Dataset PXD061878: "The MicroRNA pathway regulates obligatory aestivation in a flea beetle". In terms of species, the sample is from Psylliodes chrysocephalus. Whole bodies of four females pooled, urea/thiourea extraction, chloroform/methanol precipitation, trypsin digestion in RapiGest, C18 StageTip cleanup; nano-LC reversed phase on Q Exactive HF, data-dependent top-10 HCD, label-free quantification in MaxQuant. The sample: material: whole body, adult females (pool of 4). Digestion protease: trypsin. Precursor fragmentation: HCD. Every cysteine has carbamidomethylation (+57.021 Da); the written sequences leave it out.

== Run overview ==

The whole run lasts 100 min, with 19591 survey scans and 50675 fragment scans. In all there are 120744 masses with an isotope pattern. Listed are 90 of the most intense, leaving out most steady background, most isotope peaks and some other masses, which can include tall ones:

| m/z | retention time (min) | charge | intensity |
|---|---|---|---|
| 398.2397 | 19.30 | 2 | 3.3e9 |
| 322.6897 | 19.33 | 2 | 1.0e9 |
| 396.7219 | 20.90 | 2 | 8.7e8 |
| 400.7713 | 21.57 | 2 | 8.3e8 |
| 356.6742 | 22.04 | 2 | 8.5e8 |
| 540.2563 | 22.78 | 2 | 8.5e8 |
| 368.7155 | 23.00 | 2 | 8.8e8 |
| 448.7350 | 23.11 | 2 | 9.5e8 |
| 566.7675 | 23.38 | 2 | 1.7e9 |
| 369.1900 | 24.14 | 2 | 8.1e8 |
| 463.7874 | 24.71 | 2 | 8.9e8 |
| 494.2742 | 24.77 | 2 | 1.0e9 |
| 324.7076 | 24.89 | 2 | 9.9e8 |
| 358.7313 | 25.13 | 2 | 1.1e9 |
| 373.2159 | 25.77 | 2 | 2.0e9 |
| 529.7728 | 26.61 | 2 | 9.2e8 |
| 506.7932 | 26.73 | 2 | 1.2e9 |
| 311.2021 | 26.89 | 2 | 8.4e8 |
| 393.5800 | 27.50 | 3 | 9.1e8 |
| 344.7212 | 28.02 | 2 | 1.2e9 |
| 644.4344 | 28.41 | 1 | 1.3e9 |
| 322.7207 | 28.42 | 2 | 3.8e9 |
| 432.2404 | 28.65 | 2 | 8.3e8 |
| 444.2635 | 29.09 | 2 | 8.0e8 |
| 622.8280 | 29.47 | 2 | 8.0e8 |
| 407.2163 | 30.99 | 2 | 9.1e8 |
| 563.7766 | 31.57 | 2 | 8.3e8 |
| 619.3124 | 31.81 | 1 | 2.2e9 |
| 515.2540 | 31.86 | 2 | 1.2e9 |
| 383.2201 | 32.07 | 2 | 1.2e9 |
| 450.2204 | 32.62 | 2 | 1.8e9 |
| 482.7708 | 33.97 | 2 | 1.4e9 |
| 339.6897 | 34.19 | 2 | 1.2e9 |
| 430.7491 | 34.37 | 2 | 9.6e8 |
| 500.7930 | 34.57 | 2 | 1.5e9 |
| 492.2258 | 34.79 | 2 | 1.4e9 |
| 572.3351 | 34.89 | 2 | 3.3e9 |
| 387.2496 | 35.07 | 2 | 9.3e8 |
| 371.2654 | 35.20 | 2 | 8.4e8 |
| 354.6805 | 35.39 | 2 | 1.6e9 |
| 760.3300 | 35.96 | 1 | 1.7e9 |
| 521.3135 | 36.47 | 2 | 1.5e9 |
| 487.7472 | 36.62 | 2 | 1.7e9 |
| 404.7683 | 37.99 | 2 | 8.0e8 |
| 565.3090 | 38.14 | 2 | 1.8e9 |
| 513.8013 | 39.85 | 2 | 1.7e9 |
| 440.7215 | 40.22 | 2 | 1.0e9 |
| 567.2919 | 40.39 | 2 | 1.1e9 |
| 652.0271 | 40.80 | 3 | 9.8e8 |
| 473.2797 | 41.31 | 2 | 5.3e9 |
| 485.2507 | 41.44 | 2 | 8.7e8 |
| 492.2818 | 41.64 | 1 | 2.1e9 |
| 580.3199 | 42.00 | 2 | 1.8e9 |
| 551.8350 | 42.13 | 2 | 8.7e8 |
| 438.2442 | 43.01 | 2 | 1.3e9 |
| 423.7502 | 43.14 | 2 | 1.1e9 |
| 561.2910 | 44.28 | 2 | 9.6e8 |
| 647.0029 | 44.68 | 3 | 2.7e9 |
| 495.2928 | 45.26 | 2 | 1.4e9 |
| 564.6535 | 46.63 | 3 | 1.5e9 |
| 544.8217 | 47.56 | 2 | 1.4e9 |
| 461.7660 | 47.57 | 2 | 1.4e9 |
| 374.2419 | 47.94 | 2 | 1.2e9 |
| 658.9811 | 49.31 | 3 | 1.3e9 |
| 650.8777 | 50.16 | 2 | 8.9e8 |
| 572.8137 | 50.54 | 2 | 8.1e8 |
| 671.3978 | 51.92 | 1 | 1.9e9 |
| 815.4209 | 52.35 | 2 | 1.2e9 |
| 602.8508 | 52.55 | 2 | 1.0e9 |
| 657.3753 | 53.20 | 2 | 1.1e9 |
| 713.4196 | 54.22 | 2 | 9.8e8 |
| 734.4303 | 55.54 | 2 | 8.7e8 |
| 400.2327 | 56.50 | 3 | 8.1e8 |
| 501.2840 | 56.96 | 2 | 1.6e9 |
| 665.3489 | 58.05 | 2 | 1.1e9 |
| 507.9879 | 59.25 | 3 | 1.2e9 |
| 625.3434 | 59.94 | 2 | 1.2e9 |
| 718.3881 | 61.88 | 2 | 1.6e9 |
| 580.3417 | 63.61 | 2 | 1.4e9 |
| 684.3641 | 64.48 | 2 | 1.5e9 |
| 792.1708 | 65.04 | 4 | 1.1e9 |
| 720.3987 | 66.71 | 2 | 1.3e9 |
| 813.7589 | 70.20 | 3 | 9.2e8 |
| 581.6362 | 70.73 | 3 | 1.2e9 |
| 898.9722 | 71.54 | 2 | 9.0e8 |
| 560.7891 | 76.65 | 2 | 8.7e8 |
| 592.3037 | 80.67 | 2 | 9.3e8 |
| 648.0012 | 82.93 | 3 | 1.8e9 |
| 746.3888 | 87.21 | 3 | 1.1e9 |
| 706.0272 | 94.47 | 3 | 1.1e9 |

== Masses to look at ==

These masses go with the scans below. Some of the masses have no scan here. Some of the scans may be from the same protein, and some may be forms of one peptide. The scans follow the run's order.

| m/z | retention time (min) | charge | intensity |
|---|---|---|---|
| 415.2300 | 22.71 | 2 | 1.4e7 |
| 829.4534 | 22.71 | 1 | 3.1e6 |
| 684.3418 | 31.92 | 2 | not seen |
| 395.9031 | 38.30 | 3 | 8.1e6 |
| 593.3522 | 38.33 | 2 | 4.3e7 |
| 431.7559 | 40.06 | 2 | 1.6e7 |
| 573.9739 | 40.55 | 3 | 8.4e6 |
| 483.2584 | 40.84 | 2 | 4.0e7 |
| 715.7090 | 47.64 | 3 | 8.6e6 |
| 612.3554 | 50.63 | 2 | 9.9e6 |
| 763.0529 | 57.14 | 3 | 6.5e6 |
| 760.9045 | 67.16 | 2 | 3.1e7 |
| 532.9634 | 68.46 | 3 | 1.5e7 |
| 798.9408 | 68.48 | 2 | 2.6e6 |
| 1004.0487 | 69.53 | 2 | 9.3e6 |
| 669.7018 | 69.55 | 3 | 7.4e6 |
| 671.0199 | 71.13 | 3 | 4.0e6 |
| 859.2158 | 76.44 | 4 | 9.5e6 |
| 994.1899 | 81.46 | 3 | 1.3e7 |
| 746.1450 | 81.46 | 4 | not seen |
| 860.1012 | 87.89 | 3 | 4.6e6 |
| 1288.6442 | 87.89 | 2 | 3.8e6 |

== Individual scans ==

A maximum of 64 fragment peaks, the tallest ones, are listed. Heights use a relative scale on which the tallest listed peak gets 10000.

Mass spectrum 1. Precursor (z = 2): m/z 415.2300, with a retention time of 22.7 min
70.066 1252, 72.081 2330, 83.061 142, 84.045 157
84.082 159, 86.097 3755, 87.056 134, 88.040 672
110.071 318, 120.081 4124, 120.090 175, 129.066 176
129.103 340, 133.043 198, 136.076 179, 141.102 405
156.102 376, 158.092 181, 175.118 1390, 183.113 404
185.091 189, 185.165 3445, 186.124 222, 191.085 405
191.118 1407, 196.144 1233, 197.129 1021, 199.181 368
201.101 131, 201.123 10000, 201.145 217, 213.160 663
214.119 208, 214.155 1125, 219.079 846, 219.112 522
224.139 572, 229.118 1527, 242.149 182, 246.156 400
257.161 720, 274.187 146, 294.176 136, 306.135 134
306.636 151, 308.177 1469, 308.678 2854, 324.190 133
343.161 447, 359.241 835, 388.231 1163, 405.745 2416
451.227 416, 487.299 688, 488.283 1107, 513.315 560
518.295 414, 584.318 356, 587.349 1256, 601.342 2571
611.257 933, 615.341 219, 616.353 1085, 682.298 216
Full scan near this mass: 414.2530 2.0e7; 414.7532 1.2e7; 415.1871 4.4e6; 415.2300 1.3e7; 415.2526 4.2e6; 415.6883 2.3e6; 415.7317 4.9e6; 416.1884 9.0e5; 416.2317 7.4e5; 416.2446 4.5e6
What each peak is:
mz,ion
72.08,immonium V
86.10,immonium L/I
87.06,immonium N
88.04,a1
158.09,y1-NH3
175.12,y1
186.12,internal-NV-CO
201.12,a2
214.12,internal-NV
229.12,b2
257.16,y2-NH3
274.19,y2
343.16,b3
388.23,y3
487.30,y4
584.32,y5-NH3
601.34,y5
Proposed sequence: DINVNVR
Confidence: high, 99%
Protein: Sulfide:quinone oxidoreductase, mitochondrial (PSYICH_LOCUS2567, A0A9P0CJX7)

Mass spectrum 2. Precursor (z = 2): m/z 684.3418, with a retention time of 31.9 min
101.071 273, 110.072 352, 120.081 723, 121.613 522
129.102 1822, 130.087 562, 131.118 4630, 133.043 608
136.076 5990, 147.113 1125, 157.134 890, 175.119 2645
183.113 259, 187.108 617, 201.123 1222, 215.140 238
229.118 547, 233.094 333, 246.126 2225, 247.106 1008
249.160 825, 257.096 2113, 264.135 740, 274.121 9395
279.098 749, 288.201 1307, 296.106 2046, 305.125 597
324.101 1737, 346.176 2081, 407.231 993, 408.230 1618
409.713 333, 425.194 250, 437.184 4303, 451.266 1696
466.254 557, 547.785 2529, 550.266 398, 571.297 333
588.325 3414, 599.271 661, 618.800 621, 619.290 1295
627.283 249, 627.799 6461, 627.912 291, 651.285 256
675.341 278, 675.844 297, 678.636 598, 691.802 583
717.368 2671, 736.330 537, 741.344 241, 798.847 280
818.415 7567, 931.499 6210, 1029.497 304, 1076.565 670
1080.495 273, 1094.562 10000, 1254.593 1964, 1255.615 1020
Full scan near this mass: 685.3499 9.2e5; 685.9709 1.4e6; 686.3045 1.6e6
What each peak is:
mz,ion
110.07,immonium H
133.04,immonium C(cam)
136.08,immonium Y
175.12,y1
215.14,internal-LT
246.13,a2
274.12,b2
288.20,y2
296.11,internal-CY-CO
324.10,internal-CY
409.71,y6^2
437.18,b3
451.27,y3
466.25,y7^2
547.79,y8^2
550.27,b4
571.30,y4-NH3
588.33,y4
618.80,y9-H2O^2
619.29,y9-NH3^2
627.80,y9^2
675.34,prec-H2O^2
675.84,prec-H2O^2 13C
717.37,y5
818.42,y6
931.50,y7
1094.56,y8
1254.59,y9
Proposed sequence: ICYLTEHYLR
Confidence: high, 99%
Protein: Sulfide:quinone oxidoreductase, mitochondrial (PSYICH_LOCUS2567, A0A9P0CJX7)

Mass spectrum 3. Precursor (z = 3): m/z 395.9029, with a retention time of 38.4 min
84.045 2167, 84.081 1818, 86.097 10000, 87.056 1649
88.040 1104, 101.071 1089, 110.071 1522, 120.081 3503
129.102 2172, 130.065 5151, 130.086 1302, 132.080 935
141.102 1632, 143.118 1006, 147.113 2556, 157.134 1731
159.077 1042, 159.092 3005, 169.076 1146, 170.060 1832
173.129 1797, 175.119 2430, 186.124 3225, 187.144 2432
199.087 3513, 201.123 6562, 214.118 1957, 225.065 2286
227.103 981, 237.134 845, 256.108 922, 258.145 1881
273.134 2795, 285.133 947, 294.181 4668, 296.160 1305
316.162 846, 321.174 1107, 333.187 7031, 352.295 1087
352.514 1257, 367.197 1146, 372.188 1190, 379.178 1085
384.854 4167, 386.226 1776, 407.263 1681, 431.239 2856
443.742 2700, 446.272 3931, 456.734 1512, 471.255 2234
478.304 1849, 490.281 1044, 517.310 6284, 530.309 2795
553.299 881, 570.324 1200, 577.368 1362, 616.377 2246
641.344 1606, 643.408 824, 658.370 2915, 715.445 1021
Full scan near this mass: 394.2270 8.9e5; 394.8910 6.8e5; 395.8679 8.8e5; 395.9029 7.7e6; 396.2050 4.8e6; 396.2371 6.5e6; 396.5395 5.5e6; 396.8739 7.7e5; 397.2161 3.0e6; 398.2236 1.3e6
What each peak is:
mz,ion
86.10,immonium L/I
87.06,a1
175.12,y1
186.12,a2
214.12,b2
258.15,internal-VTG
316.16,y3-NH3
333.19,y3
372.19,b4
446.27,y4
471.26,b5
517.31,y5
553.30,b6-NH3
570.32,b6
616.38,y6
715.45,y7
Proposed sequence: NVTGVVVAIGTR
Confidence: high, 99%
Protein: NAD(P)-binding domain-containing protein (PSYICH_LOCUS10499, A0A9P0D0A7)

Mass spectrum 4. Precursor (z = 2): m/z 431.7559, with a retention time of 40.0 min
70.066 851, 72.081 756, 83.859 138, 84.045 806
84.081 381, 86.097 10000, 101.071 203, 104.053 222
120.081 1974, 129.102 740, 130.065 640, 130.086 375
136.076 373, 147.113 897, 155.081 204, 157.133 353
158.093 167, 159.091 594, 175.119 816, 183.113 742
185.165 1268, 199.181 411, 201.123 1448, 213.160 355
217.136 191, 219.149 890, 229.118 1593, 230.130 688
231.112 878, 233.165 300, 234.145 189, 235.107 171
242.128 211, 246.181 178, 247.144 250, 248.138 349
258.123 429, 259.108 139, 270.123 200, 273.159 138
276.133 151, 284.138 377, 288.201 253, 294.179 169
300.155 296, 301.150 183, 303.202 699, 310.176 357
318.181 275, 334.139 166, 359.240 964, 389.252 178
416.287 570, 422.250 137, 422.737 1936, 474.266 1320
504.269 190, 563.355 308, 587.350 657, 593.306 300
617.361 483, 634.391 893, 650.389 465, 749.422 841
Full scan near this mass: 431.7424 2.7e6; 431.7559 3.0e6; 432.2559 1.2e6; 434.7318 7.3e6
What each peak is:
mz,ion
72.08,immonium V
84.08,immonium K-NH3
86.10,immonium L/I
120.08,immonium F
129.10,y1-H2O
130.09,y1-NH3
147.11,y1
201.12,a2
229.12,b2
246.18,y2
300.16,b3
303.20,y3
318.18,internal-FLG
334.14,internal-DAF
416.29,y4
563.36,y5
617.36,y6-NH3
634.39,y6
749.42,y7
Proposed sequence: LDAFLGVK
Confidence: high, 99%
Protein: Carboxypeptidase (PSYICH_LOCUS7862, A0A9P0CYJ4)

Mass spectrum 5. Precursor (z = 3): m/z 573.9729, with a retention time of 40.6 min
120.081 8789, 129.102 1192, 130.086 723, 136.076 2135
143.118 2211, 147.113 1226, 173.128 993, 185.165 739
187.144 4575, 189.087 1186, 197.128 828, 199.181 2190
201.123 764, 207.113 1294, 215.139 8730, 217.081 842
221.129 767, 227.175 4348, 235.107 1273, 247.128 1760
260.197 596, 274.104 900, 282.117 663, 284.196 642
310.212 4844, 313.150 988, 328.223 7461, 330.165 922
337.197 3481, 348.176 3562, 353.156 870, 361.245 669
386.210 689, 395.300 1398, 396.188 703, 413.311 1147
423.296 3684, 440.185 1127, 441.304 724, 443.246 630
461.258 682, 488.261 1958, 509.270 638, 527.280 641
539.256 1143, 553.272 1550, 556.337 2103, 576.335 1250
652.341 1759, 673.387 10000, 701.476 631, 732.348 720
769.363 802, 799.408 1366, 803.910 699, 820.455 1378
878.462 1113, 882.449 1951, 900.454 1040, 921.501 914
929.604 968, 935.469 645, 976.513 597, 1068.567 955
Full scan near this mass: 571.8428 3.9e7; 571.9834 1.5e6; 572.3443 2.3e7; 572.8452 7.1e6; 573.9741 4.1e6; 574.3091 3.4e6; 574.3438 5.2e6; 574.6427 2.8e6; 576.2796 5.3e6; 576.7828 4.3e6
What each peak is:
mz,ion
120.08,immonium F
129.10,y1-H2O
130.09,y1-NH3
147.11,y1
173.13,a2
201.12,b2
260.20,y2
282.12,internal-SGH
313.15,internal-PNT
337.20,y6^2
353.16,internal-SGHA
361.25,y3
461.26,y8^2
527.28,internal-PNTTL
553.27,b6
576.34,y5
652.34,b7
673.39,y6
799.41,b8
803.91,y15^2
820.46,y7
882.45,b9-H2O
900.45,b9
921.50,y8
1068.57,y9
Proposed sequence: LSSGHAVFTFPNTTLK
Confidence: high, 99%
Protein: Sulfide:quinone oxidoreductase, mitochondrial (PSYICH_LOCUS2567, A0A9P0CJX7)

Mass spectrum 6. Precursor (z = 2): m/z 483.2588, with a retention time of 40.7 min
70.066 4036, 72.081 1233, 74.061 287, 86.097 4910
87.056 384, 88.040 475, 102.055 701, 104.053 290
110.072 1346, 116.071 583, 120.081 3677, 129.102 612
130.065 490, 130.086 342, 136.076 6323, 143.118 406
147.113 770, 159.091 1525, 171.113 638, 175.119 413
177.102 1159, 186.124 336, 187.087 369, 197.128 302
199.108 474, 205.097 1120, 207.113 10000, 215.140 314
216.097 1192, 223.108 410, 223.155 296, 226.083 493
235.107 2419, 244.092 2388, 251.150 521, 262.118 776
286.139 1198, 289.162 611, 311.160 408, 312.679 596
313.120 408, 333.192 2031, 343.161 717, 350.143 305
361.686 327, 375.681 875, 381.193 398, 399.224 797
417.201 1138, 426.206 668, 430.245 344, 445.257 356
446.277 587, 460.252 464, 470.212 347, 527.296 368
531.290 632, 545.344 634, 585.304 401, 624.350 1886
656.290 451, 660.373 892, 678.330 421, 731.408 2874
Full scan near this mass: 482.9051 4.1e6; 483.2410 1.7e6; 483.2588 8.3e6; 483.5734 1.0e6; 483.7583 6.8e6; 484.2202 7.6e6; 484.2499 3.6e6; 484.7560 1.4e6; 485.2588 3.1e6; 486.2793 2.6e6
What each peak is:
mz,ion
72.08,immonium V
86.10,immonium L/I
88.04,immonium D
129.10,y1-H2O
130.09,y1-NH3
136.08,immonium Y
147.11,y1
159.09,immonium W
207.11,a2
235.11,b2
286.14,internal-ADV
333.19,y2
399.22,internal-ADVL
446.28,y3
545.34,y4
660.37,y5
731.41,y6
Proposed sequence: AYADVLWK
Confidence: high, 99%
Protein: Sulfide:quinone oxidoreductase, mitochondrial (PSYICH_LOCUS2567, A0A9P0CJX7)

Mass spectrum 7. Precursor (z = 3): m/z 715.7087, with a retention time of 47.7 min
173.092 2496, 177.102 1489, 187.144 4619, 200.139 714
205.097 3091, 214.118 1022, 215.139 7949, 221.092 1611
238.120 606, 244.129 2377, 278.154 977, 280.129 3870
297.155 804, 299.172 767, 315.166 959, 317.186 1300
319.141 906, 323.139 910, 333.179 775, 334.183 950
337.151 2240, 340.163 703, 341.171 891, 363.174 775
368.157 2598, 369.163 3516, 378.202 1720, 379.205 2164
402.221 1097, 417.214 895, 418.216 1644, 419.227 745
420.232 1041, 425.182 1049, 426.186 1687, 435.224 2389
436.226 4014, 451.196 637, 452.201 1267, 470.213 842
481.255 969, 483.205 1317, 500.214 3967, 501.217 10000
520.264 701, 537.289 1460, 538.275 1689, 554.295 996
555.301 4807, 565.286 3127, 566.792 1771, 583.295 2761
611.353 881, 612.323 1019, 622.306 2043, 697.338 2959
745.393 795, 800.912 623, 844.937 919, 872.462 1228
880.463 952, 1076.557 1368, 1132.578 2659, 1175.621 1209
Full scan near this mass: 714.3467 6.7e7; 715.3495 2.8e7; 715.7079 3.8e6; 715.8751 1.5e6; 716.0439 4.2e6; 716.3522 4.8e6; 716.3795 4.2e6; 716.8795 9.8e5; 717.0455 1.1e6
What each peak is:
mz,ion
173.09,b2
244.13,b3
278.15,y2
297.16,b4-H2O
315.17,b4
745.39,y13^2
800.91,y14-NH3^2
844.94,y15^2
880.46,y16^2
1076.56,y9
1175.62,y10
Proposed sequence: TAAAAAAQTNVVYQHLSAVMK
Confidence: fairly high, 90%
Protein: Sulfide:quinone oxidoreductase, mitochondrial (PSYICH_LOCUS2567, A0A9P0CJX7)

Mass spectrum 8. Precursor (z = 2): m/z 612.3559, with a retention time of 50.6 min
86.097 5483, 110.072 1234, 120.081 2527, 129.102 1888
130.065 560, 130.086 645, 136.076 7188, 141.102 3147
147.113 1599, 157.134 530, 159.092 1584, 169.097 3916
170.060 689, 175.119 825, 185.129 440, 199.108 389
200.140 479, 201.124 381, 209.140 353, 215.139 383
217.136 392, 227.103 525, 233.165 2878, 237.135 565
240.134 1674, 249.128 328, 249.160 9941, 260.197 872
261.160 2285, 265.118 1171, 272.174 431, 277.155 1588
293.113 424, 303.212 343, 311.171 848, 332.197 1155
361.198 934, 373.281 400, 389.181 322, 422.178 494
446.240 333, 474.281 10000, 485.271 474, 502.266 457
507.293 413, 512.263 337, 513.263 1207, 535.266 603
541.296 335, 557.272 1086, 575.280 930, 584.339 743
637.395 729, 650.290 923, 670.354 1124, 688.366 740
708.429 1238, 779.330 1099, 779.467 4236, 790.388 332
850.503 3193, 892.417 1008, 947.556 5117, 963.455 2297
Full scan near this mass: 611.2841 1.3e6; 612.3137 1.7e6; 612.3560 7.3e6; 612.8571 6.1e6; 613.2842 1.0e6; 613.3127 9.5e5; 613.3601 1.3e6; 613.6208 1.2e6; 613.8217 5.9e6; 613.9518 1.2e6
What each peak is:
mz,ion
86.10,immonium L/I
129.10,y1-H2O
130.09,y1-NH3
136.08,immonium Y
141.10,internal-PA-CO
147.11,y1
169.10,internal-PA
215.14,internal-TI
240.13,internal-PAA
249.16,a2
260.20,y2
265.12,internal-YT
277.16,b2
311.17,internal-PAAA
373.28,y3
474.28,y9^2
575.28,internal-PAAAYT
637.40,y5
708.43,y6
779.47,y7
850.50,y8
947.56,y9
Proposed sequence: YIPAAAYTILK
Confidence: high, 99%
Protein: Carboxypeptidase (PSYICH_LOCUS7862, A0A9P0CYJ4)

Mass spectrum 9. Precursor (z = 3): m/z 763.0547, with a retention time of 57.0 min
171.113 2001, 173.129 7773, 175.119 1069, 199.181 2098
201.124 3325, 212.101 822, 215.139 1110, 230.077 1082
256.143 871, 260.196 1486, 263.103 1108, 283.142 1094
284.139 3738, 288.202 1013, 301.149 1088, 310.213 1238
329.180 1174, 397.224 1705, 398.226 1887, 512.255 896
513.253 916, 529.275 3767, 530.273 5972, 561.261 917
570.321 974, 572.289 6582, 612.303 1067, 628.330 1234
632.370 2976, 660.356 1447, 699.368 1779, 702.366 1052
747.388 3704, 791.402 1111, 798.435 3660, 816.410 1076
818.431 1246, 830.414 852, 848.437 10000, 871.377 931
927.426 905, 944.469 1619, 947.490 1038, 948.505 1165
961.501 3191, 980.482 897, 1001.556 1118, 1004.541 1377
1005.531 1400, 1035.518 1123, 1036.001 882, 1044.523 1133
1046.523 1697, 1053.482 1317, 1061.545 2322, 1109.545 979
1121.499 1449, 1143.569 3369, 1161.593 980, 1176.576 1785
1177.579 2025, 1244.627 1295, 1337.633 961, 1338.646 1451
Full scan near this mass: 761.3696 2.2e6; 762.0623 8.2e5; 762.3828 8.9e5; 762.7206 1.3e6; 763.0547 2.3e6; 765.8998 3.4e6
What each peak is:
mz,ion
173.13,a2
201.12,b2
329.18,b3
572.29,y11^2
660.36,y6
747.39,y7
818.43,y8
927.43,b8-NH3
944.47,b8
1035.52,y19-NH3^2
1046.52,y10
1143.57,y11
1244.63,y12
Proposed sequence: TVQFSMLHVTPPMASPESLSK
Confidence: fairly high, 90%
Protein: Sulfide:quinone oxidoreductase, mitochondrial (PSYICH_LOCUS2567, A0A9P0CJX7)

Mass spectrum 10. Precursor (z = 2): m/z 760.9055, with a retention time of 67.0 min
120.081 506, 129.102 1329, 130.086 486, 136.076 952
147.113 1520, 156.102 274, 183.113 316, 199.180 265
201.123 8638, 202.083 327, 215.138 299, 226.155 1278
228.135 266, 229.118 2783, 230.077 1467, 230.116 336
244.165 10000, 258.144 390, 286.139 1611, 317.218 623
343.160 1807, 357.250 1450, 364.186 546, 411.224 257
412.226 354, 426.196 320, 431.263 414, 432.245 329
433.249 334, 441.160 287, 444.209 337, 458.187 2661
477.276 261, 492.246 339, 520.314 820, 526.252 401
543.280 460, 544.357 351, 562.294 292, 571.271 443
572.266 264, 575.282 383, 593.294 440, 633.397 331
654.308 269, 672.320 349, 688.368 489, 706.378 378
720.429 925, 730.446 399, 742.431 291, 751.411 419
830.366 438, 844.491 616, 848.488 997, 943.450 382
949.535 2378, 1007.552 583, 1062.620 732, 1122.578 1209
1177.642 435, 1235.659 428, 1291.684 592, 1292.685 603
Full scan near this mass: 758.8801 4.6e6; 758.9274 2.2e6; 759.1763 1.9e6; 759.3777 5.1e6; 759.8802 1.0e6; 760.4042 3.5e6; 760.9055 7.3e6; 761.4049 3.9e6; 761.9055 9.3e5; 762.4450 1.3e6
What each peak is:
mz,ion
129.10,y1-H2O
130.09,y1-NH3
136.08,immonium Y
147.11,y1
258.14,a3
286.14,b3
317.22,y3
431.26,y4
730.45,y7
844.49,y8
1007.55,y9
1122.58,y10
1235.66,y11
Proposed sequence: GDILDYNSVLNAVK
Confidence: fairly high, 95%
Protein: NAD(P)-binding domain-containing protein (PSYICH_LOCUS10499, A0A9P0D0A7)

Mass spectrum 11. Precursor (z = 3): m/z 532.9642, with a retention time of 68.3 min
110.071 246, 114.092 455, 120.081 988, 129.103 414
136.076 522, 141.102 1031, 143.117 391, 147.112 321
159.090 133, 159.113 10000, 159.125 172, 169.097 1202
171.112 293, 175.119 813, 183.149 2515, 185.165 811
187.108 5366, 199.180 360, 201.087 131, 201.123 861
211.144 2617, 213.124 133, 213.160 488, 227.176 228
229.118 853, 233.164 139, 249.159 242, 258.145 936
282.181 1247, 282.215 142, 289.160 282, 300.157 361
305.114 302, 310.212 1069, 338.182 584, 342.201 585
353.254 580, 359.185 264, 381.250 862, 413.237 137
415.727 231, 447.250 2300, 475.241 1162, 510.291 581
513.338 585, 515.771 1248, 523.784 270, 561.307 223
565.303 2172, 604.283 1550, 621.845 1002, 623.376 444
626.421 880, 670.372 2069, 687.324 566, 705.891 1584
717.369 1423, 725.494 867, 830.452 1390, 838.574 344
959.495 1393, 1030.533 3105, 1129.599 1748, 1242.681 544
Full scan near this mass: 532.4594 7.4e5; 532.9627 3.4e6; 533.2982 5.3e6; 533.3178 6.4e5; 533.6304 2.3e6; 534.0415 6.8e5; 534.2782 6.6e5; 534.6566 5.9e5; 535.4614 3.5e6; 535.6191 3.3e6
What each peak is:
mz,ion
110.07,immonium H
136.08,immonium Y
143.12,internal-VA-CO
159.11,a2
169.10,b2-H2O
171.11,internal-VA
175.12,y1
183.15,internal-PL-CO
185.17,internal-LV-CO
187.11,b2
199.18,internal-LL-CO
201.09,internal-AE
211.14,internal-PL
213.16,internal-LV
227.18,internal-LL
258.15,b3
282.18,internal-APL
300.16,internal-VAE
310.21,internal-PLV
338.18,y2
359.19,y5^2
381.25,internal-VAPL
413.24,internal-LVAE
415.73,y6^2
447.25,y11^3
475.24,y3
510.29,internal-PLVAE
515.77,y8^2
565.30,y9^2
604.28,y4
621.85,y10^2
623.38,internal-PLVAEL
670.37,y11^2
705.89,y12^2
717.37,y5
830.45,y6
959.50,y7
1030.53,y8
1129.60,y9
1242.68,y10
Proposed sequence: SVAPLVAELLEHYR
Confidence: high, 99%
Protein: Carboxypeptidase (PSYICH_LOCUS7862, A0A9P0CYJ4)

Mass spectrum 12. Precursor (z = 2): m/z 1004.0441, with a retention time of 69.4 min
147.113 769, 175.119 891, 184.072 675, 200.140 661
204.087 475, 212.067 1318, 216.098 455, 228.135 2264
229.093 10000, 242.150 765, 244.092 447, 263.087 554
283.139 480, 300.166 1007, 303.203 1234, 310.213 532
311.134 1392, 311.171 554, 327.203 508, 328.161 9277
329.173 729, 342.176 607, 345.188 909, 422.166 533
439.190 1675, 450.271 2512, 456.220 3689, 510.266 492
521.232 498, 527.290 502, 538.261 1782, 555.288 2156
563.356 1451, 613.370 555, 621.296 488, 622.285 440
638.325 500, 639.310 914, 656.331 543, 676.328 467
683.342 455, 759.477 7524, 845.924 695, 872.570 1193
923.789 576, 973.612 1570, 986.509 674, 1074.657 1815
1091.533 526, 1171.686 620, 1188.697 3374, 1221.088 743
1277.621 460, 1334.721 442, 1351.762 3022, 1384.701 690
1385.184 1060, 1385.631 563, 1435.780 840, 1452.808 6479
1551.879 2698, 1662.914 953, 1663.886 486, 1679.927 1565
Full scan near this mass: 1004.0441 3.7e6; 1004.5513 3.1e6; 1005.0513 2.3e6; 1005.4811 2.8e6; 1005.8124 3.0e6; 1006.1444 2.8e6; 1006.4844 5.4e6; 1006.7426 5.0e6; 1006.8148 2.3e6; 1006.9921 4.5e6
What each peak is:
mz,ion
147.11,y1
200.14,internal-VQ-CO
212.07,b2-NH3
216.10,internal-NT
228.14,internal-VQ
229.09,b2
300.17,a3
303.20,y3
310.21,internal-LPV
311.13,b3-NH3
327.20,internal-VQV
328.16,b3
342.18,internal-NVQ
439.19,b4-NH3
450.27,y4
456.22,b4
527.29,a5
538.26,b5-NH3
555.29,b5
563.36,y5
613.37,internal-PVIFGV
638.33,b6-H2O
639.31,b6-NH3
656.33,b6
759.48,y7
973.61,y9
1074.66,y10
1188.70,y11
1351.76,y12
1435.78,y13-NH3
1452.81,y13
1551.88,y14
1662.91,y15-NH3
1679.93,y15
Proposed sequence: NNVQVTYNTTLPVIFGVK
Confidence: fairly high, 90%
Protein: Sulfide:quinone oxidoreductase, mitochondrial (PSYICH_LOCUS2567, A0A9P0CJX7)

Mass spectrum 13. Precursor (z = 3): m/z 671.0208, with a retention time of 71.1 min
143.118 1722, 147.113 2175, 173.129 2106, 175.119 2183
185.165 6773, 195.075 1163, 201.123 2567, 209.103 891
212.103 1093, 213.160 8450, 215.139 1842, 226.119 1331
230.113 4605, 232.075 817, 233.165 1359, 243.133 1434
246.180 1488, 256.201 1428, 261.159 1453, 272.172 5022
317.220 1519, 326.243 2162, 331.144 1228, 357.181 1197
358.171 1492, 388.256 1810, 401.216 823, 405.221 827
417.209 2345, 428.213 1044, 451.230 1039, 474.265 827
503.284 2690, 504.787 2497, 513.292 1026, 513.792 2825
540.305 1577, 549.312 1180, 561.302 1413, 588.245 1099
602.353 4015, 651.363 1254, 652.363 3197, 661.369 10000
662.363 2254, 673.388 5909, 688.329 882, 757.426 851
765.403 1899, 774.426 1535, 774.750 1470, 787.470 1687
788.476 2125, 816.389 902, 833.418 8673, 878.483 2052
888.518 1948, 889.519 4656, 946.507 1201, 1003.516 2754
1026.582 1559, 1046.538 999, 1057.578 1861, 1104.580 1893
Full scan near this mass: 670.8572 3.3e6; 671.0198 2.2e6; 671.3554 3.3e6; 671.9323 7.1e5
What each peak is:
mz,ion
147.11,y1
185.17,a2
213.16,b2
246.18,y2
317.22,y3
326.24,b3
331.14,internal-GLC
388.26,y4
417.21,y8^2
503.28,y5
602.35,y6
673.39,y7
688.33,y14-H2O^2
757.43,b8-H2O
816.39,y8-NH3
833.42,y8
946.51,y9
1003.52,y10
1046.54,b11-H2O
1104.58,y11
Proposed sequence: IVIFGSTGMTGLCAVDAAVK picked at isotope +1
Confidence: high, 99%
Protein: NAD(P)-binding domain-containing protein (PSYICH_LOCUS10499, A0A9P0D0A7)

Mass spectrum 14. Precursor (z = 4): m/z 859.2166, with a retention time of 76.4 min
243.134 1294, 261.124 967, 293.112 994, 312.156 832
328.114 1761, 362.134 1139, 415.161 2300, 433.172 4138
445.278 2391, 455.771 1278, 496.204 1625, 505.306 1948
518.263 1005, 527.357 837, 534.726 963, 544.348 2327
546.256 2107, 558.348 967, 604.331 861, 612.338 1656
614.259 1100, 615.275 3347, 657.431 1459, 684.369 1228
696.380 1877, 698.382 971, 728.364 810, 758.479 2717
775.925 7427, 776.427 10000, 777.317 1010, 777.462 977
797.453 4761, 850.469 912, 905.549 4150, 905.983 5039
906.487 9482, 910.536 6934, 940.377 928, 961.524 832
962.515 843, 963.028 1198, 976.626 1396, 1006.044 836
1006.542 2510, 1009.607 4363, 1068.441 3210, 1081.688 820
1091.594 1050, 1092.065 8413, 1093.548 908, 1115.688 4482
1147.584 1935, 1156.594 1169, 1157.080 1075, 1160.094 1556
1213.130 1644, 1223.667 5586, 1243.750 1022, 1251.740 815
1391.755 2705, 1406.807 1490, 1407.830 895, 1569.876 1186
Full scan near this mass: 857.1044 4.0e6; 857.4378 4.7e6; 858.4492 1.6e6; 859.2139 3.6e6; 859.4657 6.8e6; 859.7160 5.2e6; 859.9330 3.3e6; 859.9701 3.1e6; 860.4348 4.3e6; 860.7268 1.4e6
What each peak is:
mz,ion
243.13,internal-LE
293.11,internal-EY
445.28,y5
455.77,b8^2
505.31,b9^2
544.35,y6
558.35,y11^2
614.26,internal-PSEYH
657.43,y7
684.37,b6
758.48,y8
776.43,y14-H2O^2
777.32,internal-PSEYHY
797.45,b7
905.55,y9
910.54,b8
1009.61,b9
1092.07,y19^2
1115.69,y11
1147.58,y20-H2O^2
1156.59,y20^2
1160.09,b19^2
1213.13,y21^2
1243.75,y12
1251.74,b11
1406.81,y13
1569.88,y14
Proposed sequence: VLNKNDLIVLEPSEYHYYQPLFTLVGAGIK
Confidence: high, 99%
Protein: Sulfide:quinone oxidoreductase, mitochondrial (PSYICH_LOCUS2567, A0A9P0CJX7)

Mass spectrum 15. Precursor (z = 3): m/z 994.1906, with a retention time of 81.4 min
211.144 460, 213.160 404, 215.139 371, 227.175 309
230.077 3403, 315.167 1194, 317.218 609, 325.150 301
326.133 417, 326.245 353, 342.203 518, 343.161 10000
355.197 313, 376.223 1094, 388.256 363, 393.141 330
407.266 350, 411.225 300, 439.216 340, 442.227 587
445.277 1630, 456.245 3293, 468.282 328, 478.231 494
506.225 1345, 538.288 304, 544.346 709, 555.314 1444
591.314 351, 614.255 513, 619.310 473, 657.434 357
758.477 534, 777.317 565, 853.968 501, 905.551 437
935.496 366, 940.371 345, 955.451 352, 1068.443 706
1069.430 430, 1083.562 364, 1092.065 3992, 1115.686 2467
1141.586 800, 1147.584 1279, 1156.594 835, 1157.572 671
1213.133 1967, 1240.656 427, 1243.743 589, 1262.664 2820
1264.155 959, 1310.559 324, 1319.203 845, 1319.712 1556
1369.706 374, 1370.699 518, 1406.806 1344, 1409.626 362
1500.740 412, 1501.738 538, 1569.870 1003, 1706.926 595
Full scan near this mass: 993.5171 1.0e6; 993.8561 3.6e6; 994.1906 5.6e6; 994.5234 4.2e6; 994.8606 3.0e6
What each peak is:
mz,ion
211.14,internal-PL
213.16,internal-IV
215.14,internal-TL
227.18,internal-LI
230.08,b2
315.17,a3
317.22,y3
325.15,b3-H2O
326.13,b3-NH3
326.25,internal-LIV
342.20,internal-DLI
343.16,b3
388.26,y4
439.22,b4-NH3
445.28,y5
456.25,b4
538.29,b5-NH3
544.35,y6
555.31,b5
614.26,internal-PSEYH
657.43,y7
758.48,y8
777.32,internal-PSEYHY
853.97,y15^2
905.55,y9
935.50,y16^2
1092.07,y19^2
1115.69,y11
1147.58,y20-H2O^2
1156.59,y20^2
1213.13,y21^2
1243.74,y12
1262.66,y22^2
1319.20,y23^2
1319.71,y23^2 13C
1406.81,y13
1569.87,y14
1706.93,y15
Proposed sequence: NDLIVLEPSEYHYYQPLFTLVGAGIK picked at isotope +1
Confidence: high, 99%
Protein: Sulfide:quinone oxidoreductase, mitochondrial (PSYICH_LOCUS2567, A0A9P0CJX7)

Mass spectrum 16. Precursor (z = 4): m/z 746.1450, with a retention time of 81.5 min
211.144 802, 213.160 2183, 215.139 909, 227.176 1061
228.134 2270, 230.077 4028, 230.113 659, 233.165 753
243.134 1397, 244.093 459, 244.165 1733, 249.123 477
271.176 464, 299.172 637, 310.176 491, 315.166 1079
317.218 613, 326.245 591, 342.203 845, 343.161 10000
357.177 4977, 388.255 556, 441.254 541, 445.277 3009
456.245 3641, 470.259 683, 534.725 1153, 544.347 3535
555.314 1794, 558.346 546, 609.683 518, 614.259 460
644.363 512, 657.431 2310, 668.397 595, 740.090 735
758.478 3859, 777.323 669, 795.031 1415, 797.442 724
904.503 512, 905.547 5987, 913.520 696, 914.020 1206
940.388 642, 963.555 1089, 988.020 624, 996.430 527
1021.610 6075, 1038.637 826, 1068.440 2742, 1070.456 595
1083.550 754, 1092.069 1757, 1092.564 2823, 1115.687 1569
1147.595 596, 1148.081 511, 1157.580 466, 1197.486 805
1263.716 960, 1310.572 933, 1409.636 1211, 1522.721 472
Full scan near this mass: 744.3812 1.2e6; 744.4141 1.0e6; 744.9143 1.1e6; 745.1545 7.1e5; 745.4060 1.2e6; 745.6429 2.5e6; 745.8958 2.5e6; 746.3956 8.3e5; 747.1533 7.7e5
What each peak is:
mz,ion
211.14,internal-PL
213.16,internal-IV
215.14,internal-TL
227.18,internal-LI
228.13,internal-VGA
230.08,b2
243.13,internal-LE
249.12,internal-FT
299.17,internal-GAGI
315.17,a3
317.22,y3
326.25,internal-LIV
342.20,internal-DLI
343.16,b3
388.26,y4
445.28,y5
456.25,b4
544.35,y6
555.31,b5
558.35,y11^2
614.26,internal-PSEYH
657.43,y7
668.40,b6
758.48,y8
777.32,internal-PSEYHY
797.44,b7
905.55,y9
1083.55,y19-NH3^2
1092.07,y19^2
1092.56,b10-H2O
1115.69,y11
1148.08,y20-NH3^2
Proposed sequence: NDLIVLEPSEYHYYQPLFTLVGAGIK picked at isotope +2
Confidence: high, 99%
Protein: Sulfide:quinone oxidoreductase, mitochondrial (PSYICH_LOCUS2567, A0A9P0CJX7)

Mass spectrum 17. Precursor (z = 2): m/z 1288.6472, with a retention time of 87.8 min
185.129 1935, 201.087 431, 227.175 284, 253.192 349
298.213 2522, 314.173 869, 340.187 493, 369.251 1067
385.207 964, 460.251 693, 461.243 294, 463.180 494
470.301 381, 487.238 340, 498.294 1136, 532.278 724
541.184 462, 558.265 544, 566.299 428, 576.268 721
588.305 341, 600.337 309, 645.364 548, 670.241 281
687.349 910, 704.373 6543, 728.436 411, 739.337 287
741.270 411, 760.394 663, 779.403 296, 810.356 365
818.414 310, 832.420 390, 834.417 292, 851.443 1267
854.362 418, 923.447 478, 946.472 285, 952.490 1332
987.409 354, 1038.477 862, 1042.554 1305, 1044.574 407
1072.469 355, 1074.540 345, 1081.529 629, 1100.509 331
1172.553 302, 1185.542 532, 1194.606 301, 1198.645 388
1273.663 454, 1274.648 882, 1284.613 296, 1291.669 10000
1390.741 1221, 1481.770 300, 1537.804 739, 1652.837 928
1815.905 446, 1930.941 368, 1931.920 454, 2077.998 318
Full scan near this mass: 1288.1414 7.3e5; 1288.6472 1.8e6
What each peak is:
mz,ion
185.13,b2
201.09,internal-AE
227.18,internal-IL
298.21,b3
314.17,internal-LAE
340.19,internal-PLE
369.25,b4
460.25,y4
461.24,internal-LAEF
463.18,internal-AEFD
470.30,a5
498.29,b5
558.27,internal-PFNQA
588.31,internal-PLETF
645.36,b6
687.35,y6-NH3
704.37,y6
760.39,b7
818.41,y14-NH3^2
834.42,y7-NH3
851.44,y7
923.45,b8
952.49,y8
1038.48,b9
1081.53,y9
1185.54,b10
1194.61,y10
1273.66,y11-H2O
1274.65,y11-NH3
1284.61,b11
1291.67,y11
1390.74,y12
1537.80,y13
1652.84,y14
1815.91,y15
1930.94,y16
2078.00,y17
Proposed sequence: AILAEFDYDFVPLETFPFNQAK picked at isotope +1
Confidence: high, 99%
Protein: Sulfide:quinone oxidoreductase, mitochondrial (PSYICH_LOCUS2567, A0A9P0CJX7)

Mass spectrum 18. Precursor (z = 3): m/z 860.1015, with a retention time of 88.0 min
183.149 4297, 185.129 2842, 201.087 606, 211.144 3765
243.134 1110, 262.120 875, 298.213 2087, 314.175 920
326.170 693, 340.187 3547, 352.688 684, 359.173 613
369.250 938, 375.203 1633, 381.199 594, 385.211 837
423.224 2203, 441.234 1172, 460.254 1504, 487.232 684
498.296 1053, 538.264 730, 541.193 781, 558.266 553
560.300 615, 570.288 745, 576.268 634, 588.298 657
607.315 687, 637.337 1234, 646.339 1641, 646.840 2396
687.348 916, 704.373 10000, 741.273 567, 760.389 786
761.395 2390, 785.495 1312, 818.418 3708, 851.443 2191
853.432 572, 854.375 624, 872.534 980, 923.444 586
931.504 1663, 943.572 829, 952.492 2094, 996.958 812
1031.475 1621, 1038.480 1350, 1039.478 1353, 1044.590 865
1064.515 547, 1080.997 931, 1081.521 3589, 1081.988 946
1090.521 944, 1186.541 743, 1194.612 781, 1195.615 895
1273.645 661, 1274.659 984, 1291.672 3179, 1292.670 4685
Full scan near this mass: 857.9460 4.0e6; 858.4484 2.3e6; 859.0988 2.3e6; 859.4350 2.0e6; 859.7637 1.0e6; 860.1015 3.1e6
What each peak is:
mz,ion
183.15,internal-PL-CO
185.13,b2
201.09,internal-AE
211.14,internal-PL
243.13,internal-LE
262.12,internal-FN
298.21,b3
340.19,internal-PLE
352.69,y6^2
359.17,internal-PFN
369.25,b4
441.23,internal-PLET
460.25,y4
487.23,internal-PFNQ
498.30,b5
541.19,internal-FDYD
558.27,internal-PFNQA
607.32,y5
637.34,y11-H2O^2
646.34,y11^2
646.84,y11^2 13C
687.35,y6-NH3
704.37,y6
760.39,b7
761.40,b7 13C
851.44,y7
923.44,b8
952.49,y8
1038.48,b9
1039.48,b9 13C
1064.52,y9-NH3
1194.61,y10
1195.62,y10 13C
1291.67,y11
1292.67,y11 13C
Proposed sequence: AILAEFDYDFVPLETFPFNQAK picked at isotope +3
Confidence: high, 99%
Protein: Sulfide:quinone oxidoreductase, mitochondrial (PSYICH_LOCUS2567, A0A9P0CJX7)

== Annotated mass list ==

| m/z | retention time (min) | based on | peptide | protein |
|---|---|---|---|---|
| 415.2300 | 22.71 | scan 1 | DINVNVR | Sulfide:quinone oxidoreductase, mitochondrial (A0A9P0CJX7) |
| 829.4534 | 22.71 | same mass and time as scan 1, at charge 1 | DINVNVR | Sulfide:quinone oxidoreductase, mitochondrial (A0A9P0CJX7) |
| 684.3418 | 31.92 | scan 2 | ICYLTEHYLR | Sulfide:quinone oxidoreductase, mitochondrial (A0A9P0CJX7) |
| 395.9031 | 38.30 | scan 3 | NVTGVVVAIGTR | NAD(P)-binding domain-containing protein (A0A9P0D0A7) |
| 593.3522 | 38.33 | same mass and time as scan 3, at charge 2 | NVTGVVVAIGTR | NAD(P)-binding domain-containing protein (A0A9P0D0A7) |
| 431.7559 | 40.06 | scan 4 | LDAFLGVK | Carboxypeptidase (A0A9P0CYJ4) |
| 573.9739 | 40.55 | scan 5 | LSSGHAVFTFPNTTLK | Sulfide:quinone oxidoreductase, mitochondrial (A0A9P0CJX7) |
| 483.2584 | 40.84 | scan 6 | AYADVLWK | Sulfide:quinone oxidoreductase, mitochondrial (A0A9P0CJX7) |
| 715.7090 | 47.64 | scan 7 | TAAAAAAQTNVVYQHLSAVMK | Sulfide:quinone oxidoreductase, mitochondrial (A0A9P0CJX7) |
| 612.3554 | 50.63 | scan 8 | YIPAAAYTILK | Carboxypeptidase (A0A9P0CYJ4) |
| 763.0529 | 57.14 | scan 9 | TVQFSMLHVTPPMASPESLSK | Sulfide:quinone oxidoreductase, mitochondrial (A0A9P0CJX7) |
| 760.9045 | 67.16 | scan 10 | GDILDYNSVLNAVK | NAD(P)-binding domain-containing protein (A0A9P0D0A7) |
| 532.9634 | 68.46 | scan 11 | SVAPLVAELLEHYR | Carboxypeptidase (A0A9P0CYJ4) |
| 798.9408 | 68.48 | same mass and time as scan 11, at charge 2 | SVAPLVAELLEHYR | Carboxypeptidase (A0A9P0CYJ4) |
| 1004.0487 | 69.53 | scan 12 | NNVQVTYNTTLPVIFGVK | Sulfide:quinone oxidoreductase, mitochondrial (A0A9P0CJX7) |
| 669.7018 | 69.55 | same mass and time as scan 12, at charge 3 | NNVQVTYNTTLPVIFGVK | Sulfide:quinone oxidoreductase, mitochondrial (A0A9P0CJX7) |
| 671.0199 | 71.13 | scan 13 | IVIFGSTGMTGLCAVDAAVK picked at isotope +1 | NAD(P)-binding domain-containing protein (A0A9P0D0A7) |
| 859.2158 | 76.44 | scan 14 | VLNKNDLIVLEPSEYHYYQPLFTLVGAGIK | Sulfide:quinone oxidoreductase, mitochondrial (A0A9P0CJX7) |
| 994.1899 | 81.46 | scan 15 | NDLIVLEPSEYHYYQPLFTLVGAGIK picked at isotope +1 | Sulfide:quinone oxidoreductase, mitochondrial (A0A9P0CJX7) |
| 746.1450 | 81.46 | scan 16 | NDLIVLEPSEYHYYQPLFTLVGAGIK picked at isotope +2 | Sulfide:quinone oxidoreductase, mitochondrial (A0A9P0CJX7) |
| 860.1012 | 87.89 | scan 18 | AILAEFDYDFVPLETFPFNQAK picked at isotope +3 | Sulfide:quinone oxidoreductase, mitochondrial (A0A9P0CJX7) |
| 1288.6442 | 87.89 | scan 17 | AILAEFDYDFVPLETFPFNQAK picked at isotope +1 | Sulfide:quinone oxidoreductase, mitochondrial (A0A9P0CJX7) |

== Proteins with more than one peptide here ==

- Scans 1, 2, 5, 6, 7, 9, 12, 14, 15, 16, 17 and 18: 10 peptides of Sulfide:quinone oxidoreductase, mitochondrial (PSYICH_LOCUS2567, A0A9P0CJX7). These scans cover residues 50-79, 171-186, 194-203, 209-234, 240-246, 272-292, 332-352 and 376-397 of its 440 residues.
- Scans 3, 10 and 13: 3 peptides of NAD(P)-binding domain-containing protein (PSYICH_LOCUS10499, A0A9P0D0A7). These scans cover residues 4-23 and 51-76 of its 204 residues.
- Scans 4, 8 and 11: 3 peptides of Carboxypeptidase (PSYICH_LOCUS7862, A0A9P0CYJ4). These scans cover residues 74-81, 215-225 and 362-375 of its 463 residues.